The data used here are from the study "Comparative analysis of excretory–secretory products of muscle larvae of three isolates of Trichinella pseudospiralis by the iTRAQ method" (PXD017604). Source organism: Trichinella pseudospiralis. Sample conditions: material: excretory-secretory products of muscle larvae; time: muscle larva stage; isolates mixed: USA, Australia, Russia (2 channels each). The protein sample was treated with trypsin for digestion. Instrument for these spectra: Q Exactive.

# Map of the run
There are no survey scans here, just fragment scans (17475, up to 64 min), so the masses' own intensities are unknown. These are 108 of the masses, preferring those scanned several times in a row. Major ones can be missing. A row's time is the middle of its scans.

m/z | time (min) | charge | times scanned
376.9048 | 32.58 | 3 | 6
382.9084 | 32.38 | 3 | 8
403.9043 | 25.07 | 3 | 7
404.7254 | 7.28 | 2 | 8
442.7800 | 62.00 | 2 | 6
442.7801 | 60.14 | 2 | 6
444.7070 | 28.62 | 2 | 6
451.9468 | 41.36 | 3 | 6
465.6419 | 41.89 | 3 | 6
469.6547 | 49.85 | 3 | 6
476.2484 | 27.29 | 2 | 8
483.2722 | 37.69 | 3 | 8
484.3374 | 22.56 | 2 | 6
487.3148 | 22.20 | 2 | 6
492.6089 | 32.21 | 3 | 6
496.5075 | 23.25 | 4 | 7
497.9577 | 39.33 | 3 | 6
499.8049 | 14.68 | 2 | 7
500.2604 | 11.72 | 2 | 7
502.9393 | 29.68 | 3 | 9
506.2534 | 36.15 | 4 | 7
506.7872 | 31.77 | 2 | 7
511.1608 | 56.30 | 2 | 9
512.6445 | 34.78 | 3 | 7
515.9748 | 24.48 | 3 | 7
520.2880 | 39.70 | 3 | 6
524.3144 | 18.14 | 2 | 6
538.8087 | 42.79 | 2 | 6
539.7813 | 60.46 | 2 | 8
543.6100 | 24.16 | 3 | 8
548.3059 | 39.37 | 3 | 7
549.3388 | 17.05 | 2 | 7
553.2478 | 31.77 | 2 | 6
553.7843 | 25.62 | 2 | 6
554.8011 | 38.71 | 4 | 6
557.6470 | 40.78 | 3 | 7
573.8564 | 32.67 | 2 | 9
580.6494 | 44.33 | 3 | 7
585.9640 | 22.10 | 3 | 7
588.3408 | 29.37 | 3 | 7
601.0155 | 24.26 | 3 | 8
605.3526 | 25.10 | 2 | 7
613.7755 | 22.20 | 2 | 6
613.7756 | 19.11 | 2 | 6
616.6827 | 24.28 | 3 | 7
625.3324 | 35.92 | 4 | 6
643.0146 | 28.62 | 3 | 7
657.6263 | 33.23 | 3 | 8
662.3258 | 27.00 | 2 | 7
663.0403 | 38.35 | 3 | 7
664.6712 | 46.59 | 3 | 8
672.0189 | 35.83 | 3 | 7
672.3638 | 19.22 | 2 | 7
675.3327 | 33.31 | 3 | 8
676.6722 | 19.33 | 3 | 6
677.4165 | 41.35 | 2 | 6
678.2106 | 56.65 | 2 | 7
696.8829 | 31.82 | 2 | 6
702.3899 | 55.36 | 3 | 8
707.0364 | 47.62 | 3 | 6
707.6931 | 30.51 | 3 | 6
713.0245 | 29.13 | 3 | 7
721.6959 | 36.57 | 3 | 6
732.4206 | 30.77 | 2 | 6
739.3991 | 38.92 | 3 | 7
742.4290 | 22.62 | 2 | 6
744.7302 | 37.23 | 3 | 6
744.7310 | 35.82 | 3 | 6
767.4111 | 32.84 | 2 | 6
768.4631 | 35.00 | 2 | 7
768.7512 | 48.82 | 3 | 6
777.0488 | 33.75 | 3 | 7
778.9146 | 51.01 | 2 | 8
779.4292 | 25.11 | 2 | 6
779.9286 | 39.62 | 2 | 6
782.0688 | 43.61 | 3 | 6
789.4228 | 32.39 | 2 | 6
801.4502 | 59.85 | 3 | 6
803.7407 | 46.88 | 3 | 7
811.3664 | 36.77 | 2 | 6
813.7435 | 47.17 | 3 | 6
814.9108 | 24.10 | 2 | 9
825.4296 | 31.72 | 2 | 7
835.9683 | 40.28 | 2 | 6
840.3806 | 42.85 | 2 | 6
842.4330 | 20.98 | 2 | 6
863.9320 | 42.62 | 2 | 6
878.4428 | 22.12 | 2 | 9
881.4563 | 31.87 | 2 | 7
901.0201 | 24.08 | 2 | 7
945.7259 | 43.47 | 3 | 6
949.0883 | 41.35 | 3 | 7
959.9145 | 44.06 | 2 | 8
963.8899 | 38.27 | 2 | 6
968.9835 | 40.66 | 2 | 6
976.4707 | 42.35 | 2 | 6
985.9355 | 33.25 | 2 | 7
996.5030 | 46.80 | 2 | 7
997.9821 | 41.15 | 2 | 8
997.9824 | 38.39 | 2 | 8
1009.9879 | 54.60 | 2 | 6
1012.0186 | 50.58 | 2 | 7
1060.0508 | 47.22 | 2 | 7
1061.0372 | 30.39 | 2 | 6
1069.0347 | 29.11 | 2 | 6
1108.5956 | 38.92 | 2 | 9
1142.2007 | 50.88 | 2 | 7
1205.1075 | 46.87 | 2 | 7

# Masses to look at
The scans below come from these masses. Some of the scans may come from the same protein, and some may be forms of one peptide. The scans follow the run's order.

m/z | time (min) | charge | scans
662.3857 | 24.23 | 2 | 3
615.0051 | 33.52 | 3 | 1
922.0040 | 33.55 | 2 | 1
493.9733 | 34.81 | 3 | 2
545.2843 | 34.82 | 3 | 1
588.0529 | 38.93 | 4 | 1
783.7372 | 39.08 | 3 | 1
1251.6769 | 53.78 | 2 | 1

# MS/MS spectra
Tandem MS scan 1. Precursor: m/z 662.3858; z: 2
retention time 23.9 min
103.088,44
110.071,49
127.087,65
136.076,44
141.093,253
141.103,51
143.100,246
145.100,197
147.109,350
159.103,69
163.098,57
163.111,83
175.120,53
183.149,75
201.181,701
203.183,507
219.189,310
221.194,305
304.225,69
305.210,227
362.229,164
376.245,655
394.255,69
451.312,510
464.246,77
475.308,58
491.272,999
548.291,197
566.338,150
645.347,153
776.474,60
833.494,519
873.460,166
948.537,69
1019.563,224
Match: [iTRAQ8plex]-AN[Deamidated]GPLDK[iTRAQ8plex] (0.99)
Source protein: Elongation factor Ts, mitochondrial (T4A_10708, A0A0V1DWV7)
Identified fragments: 491.272 b2, 376.245 b1, 833.494 y5, 451.312 y1, 305.210 intact tag, 548.291 b3, 873.460 b6, 645.347 b4, 566.338 y2, 776.474 y4

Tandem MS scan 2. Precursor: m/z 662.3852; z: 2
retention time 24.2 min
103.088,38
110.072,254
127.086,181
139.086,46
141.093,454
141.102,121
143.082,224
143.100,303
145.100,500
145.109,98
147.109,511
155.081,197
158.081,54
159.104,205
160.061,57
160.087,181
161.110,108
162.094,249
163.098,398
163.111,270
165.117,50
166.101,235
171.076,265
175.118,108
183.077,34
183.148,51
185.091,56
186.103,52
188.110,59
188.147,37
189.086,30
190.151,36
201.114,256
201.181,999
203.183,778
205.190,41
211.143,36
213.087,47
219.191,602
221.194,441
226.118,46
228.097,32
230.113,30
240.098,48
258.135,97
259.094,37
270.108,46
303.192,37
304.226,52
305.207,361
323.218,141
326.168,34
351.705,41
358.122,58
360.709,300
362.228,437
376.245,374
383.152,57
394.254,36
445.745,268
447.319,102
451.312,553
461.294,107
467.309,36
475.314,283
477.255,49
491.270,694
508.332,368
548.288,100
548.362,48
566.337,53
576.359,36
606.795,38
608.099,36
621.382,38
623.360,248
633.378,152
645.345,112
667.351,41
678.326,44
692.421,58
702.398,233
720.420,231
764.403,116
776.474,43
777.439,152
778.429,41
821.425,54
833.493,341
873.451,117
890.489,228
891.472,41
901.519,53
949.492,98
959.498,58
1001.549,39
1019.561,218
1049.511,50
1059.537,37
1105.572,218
Same precursor as scan 1 and at about the same time. Shared peaks include that scan's b2, b3, b4, b6, y1, y2, y4 and y5.
Match: [iTRAQ8plex]-AN[Deamidated]GPLDK[iTRAQ8plex] (0.75)
Source protein: Elongation factor Ts, mitochondrial (T4A_10708, A0A0V1DWV7), if the peptide is right
Identified fragments: 491.270 b2, 451.312 y1, 376.245 b1, 305.207 intact tag, 833.493 y5, 873.451 b6, 645.345 b4, 548.288 b3, 566.337 y2, 776.474 y4

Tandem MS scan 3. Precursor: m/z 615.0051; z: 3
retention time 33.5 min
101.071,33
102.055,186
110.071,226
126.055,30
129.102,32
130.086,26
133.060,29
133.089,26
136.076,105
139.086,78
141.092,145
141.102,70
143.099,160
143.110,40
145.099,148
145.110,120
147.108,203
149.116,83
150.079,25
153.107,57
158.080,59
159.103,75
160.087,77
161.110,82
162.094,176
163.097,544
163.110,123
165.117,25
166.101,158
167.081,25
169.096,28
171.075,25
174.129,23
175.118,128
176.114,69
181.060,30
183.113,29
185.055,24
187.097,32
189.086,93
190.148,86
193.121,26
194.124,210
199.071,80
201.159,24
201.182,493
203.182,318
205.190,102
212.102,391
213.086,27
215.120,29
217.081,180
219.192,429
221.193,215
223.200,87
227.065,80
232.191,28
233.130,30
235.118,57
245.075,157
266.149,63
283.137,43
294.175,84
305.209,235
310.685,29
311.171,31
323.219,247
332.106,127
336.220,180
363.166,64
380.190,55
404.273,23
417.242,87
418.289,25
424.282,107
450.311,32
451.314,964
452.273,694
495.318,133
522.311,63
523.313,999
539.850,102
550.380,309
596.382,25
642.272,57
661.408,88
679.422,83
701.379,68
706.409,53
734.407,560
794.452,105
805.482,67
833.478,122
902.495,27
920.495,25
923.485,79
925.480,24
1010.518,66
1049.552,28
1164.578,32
Match: [iTRAQ8plex]-FAPNVSEDEVK[iTRAQ8plex] (0.99)
Source protein: glutamate dehydrogenase [NAD(P)(+)] (Gdh, A0A0V1DXP5)
Identified fragments: 523.313 b2, 451.314 y1, 452.273 b1, 734.407 b4, 550.380 y2, 305.209 intact tag, 102.055 E immonium, 495.318 a2, 332.106 internal-SED, 833.478 b5, 424.282 a1, 794.452 y4, 661.408 y3-18, 679.422 y3, 923.485 y5, 805.482 a5, 1010.518 y6, 706.409 a4, 283.137 internal-APN, 1164.578 b8, 1049.552 b7, 902.495 b6-18, 920.495 b6

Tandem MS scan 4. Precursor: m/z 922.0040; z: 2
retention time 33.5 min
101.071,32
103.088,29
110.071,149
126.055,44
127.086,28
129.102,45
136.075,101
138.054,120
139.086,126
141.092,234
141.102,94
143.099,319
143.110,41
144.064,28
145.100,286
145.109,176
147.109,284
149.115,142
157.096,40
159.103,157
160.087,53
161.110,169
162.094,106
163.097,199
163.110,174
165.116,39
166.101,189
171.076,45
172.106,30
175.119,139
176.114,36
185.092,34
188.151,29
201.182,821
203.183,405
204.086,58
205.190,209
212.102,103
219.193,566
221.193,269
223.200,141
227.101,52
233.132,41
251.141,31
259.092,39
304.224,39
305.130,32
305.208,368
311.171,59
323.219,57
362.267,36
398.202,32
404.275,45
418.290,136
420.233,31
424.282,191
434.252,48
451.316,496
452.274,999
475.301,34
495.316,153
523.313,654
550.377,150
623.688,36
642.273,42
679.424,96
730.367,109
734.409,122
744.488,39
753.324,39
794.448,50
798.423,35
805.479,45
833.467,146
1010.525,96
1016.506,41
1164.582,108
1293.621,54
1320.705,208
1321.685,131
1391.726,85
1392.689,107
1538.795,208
Same neutral mass as scan 3, in a different charge state and at about the same time. The peaks in common include that scan's b4, b5, b8, y1, y2, y3, y4 and y6.
Match: [iTRAQ8plex]-FAPNVSEDEVK[iTRAQ8plex] (0.99)
Source protein: glutamate dehydrogenase [NAD(P)(+)] (Gdh, A0A0V1DXP5)
Identified fragments: 452.274 b1, 523.313 b2, 451.316 y1, 1320.705 y9, 424.282 a1, 495.316 a2, 550.377 y2, 833.467 b5, 734.409 b4, 1164.582 b8, 1392.689 b10, 1010.525 y6, 679.424 y3, 1391.726 y10, 311.171 internal-PNV, 1293.621 b9, 794.448 y4, 805.479 a5, 642.273 internal-PNVSED, 398.202 internal-PNVS

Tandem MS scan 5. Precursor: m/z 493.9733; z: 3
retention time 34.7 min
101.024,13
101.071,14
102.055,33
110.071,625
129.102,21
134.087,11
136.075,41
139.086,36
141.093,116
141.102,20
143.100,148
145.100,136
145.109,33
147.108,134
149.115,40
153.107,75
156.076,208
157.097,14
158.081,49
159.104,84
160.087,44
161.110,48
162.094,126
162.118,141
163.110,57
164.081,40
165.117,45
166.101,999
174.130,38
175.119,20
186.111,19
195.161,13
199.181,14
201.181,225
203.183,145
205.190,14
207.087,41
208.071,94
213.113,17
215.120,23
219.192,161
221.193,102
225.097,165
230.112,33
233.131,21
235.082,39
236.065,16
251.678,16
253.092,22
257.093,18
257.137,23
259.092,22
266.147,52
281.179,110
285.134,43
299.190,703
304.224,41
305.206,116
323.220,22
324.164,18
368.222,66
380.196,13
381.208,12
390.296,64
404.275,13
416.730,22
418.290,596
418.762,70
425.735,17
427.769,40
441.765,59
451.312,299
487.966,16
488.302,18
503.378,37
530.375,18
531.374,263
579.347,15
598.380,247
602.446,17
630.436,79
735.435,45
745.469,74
Match: [iTRAQ8plex]-LLVN[Deamidated]HFK[iTRAQ8plex] (0.99)
Source protein: Elongation factor Ts, mitochondrial (T4A_10708, A0A0V1DWV7)
Identified fragments: 110.071 H immonium, 418.290 b1, 451.312 y1, 531.374 b2, 598.380 y2, 305.206 intact tag, 630.436 b3, 745.469 b4, 368.222 y3^2+, 390.296 a1, 441.765 b5^2+, 735.435 y3, 503.378 a2, 488.302 precursor-18^3+ isotope, 425.735 y4^2+, 602.446 a3, 487.966 precursor-18^3+

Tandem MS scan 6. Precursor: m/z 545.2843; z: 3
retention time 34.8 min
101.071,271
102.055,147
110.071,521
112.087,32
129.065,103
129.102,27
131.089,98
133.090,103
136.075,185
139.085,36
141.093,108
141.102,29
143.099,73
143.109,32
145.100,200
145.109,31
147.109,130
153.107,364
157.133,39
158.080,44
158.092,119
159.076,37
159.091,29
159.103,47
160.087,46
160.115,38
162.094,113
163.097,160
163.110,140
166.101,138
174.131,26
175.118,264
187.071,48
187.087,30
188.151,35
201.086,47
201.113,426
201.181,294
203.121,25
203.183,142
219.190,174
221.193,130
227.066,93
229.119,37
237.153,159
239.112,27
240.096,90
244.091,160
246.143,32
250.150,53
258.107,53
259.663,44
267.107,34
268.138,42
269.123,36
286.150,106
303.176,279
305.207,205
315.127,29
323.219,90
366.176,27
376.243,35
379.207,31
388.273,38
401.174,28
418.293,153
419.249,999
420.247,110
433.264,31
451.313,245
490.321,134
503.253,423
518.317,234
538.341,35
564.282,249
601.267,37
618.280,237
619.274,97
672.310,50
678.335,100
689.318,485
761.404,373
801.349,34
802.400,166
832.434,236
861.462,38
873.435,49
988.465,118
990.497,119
Match: [iTRAQ8plex]-NVQDAIADAEQR (0.99)
Source protein: Keratin, type II cytoskeletal 2 epidermal (KRT2, P35908, Homo sapiens) (or a close relative), a common contaminant
Identified fragments: 419.249 b1, 689.318 y6, 503.253 y4, 761.404 b4, 303.176 y2, 101.071 Q immonium, 175.118 y1, 618.280 y5, 832.434 b5, 518.317 b2, 802.400 y7, 102.055 E immonium, 490.321 a2, 158.092 y1-17, 988.465 y9, 286.150 y2-17, 258.107 internal-ADA, 873.435 y8, 112.087 R-17 immonium, 315.127 internal-QDA

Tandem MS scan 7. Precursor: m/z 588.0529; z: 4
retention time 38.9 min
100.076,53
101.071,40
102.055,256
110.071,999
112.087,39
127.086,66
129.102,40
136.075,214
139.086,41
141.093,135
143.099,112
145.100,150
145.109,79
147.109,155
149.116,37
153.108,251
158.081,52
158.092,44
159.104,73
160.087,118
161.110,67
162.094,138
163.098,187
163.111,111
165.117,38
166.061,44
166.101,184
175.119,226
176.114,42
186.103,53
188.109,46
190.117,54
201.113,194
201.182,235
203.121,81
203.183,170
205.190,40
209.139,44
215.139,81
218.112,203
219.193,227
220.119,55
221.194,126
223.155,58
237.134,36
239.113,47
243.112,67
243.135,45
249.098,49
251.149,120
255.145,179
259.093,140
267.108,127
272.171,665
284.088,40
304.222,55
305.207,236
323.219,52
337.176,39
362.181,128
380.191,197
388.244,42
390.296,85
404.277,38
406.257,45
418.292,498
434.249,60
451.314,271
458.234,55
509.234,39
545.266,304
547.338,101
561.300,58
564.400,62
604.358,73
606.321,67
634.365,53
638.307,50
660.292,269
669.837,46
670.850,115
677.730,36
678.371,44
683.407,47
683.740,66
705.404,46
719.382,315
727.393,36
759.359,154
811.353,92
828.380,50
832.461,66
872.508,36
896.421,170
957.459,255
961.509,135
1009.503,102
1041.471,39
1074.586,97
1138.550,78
Match: [iTRAQ8plex]-IEGDLELHEIHVDSGEPR (0.99)
Source protein: Galectin (GAL-1, A0A0V0XGD9)
Identified fragments: 110.071 H immonium, 272.171 y2, 418.292 b1, 719.382 b4, 545.266 y5, 660.292 y6, 102.055 E immonium, 957.459 y17-18^2+, 175.119 y1, 380.191 y7^2+, 201.113 y3^2+, 255.145 y2-17, 896.421 y8, 759.359 y7, 961.509 b6, 267.108 internal-HE, 251.149 internal-LH, 670.850 b9^2+, 1009.503 y9, 547.338 b2, 1074.586 b7, 390.296 a1, 215.139 internal-LE-28, 1138.550 y10, 604.358 b3, 606.321 b8^2+, 832.461 b5, 223.155 internal-LH-28, 458.234 y4, 638.307 y11^2+, 249.098 internal-HE-18, 239.113 internal-HE-28, 243.135 internal-LE, 158.092 y1-17, 209.139 internal-HV-28, 509.234 internal-ELHE, 337.176 y9^3+, 112.087 R-17 immonium, 237.134 internal-HV, 727.393 b10^2+

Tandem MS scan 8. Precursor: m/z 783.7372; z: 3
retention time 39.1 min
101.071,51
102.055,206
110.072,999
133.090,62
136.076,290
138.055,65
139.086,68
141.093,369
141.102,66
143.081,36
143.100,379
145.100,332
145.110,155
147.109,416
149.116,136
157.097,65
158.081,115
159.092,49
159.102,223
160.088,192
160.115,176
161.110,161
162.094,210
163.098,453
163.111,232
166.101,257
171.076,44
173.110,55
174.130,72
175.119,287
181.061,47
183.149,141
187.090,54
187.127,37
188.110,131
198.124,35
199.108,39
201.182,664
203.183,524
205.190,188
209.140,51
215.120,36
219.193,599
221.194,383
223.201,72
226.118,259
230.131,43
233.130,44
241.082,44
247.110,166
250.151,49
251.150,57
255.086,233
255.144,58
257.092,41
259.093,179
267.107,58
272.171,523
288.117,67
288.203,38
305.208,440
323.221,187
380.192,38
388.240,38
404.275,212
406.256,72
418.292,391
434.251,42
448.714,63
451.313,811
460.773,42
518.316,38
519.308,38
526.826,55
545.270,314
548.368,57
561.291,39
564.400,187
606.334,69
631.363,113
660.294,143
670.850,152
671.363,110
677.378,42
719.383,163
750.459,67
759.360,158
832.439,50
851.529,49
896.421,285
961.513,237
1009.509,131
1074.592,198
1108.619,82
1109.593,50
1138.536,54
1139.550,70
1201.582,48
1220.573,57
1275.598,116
Same neutral mass as scan 7, at another charge and at about the same time. Shared peaks include scan 7's y2, y5, y6, y7, y7^2+, y8, y9 and y10.
Match: [iTRAQ8plex]-IEGDLELHEIHVDSGEPR (0.99)
Source protein: Galectin (GAL-1, A0A0V0XGD9)
Identified fragments: 110.072 H immonium, 272.171 y2, 418.292 b1, 545.270 y5, 175.119 y1, 896.421 y8, 961.513 b6, 102.055 E immonium, 1074.592 b7, 719.383 b4, 759.360 y7, 670.850 b9^2+, 660.294 y6, 1009.509 y9, 1275.598 y11, 606.334 b8^2+, 448.714 y8^2+, 255.144 y2-17, 1138.536 y10, 380.192 y7^2+

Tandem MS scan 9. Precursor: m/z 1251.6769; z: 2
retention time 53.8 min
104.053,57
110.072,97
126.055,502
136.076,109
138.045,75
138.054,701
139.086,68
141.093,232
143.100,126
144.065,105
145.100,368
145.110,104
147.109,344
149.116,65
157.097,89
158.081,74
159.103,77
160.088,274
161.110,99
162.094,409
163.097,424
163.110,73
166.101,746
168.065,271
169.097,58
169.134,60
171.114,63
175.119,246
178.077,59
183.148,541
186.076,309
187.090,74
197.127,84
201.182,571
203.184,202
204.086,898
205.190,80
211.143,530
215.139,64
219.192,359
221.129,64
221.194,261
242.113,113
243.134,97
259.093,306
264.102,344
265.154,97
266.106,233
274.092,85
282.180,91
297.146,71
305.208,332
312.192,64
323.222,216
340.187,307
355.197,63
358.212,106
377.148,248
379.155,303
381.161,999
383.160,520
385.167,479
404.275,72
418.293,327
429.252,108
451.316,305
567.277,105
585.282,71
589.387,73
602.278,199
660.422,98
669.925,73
Match: unassigned

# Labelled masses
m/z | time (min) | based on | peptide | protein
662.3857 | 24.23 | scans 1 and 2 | [iTRAQ8plex]-AN[Deamidated]GPLDK[iTRAQ8plex] | Elongation factor Ts, mitochondrial (A0A0V1DWV7)
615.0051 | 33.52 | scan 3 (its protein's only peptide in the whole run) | [iTRAQ8plex]-FAPNVSEDEVK[iTRAQ8plex] | Gdh (rests on one peptide)
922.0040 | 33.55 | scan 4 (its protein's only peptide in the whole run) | [iTRAQ8plex]-FAPNVSEDEVK[iTRAQ8plex] | Gdh (rests on one peptide)
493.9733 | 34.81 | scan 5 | [iTRAQ8plex]-LLVN[Deamidated]HFK[iTRAQ8plex] | Elongation factor Ts, mitochondrial (A0A0V1DWV7)
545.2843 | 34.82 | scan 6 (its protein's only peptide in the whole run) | [iTRAQ8plex]-NVQDAIADAEQR | KRT2 of Homo sapiens (or a close relative), a contaminant (rests on one peptide)
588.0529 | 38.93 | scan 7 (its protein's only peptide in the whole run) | [iTRAQ8plex]-IEGDLELHEIHVDSGEPR | GAL-1 (rests on one peptide)
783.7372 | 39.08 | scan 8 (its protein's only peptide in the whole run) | [iTRAQ8plex]-IEGDLELHEIHVDSGEPR | GAL-1 (rests on one peptide)
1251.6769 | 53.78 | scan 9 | unknown | -

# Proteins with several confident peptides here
- Scans 1 and 5: 2 peptides of Elongation factor Ts, mitochondrial (T4A_10708, A0A0V1DWV7). These scans cover residues 417-423 and 481-487 of its 650 residues. Scan 2 may belong here too.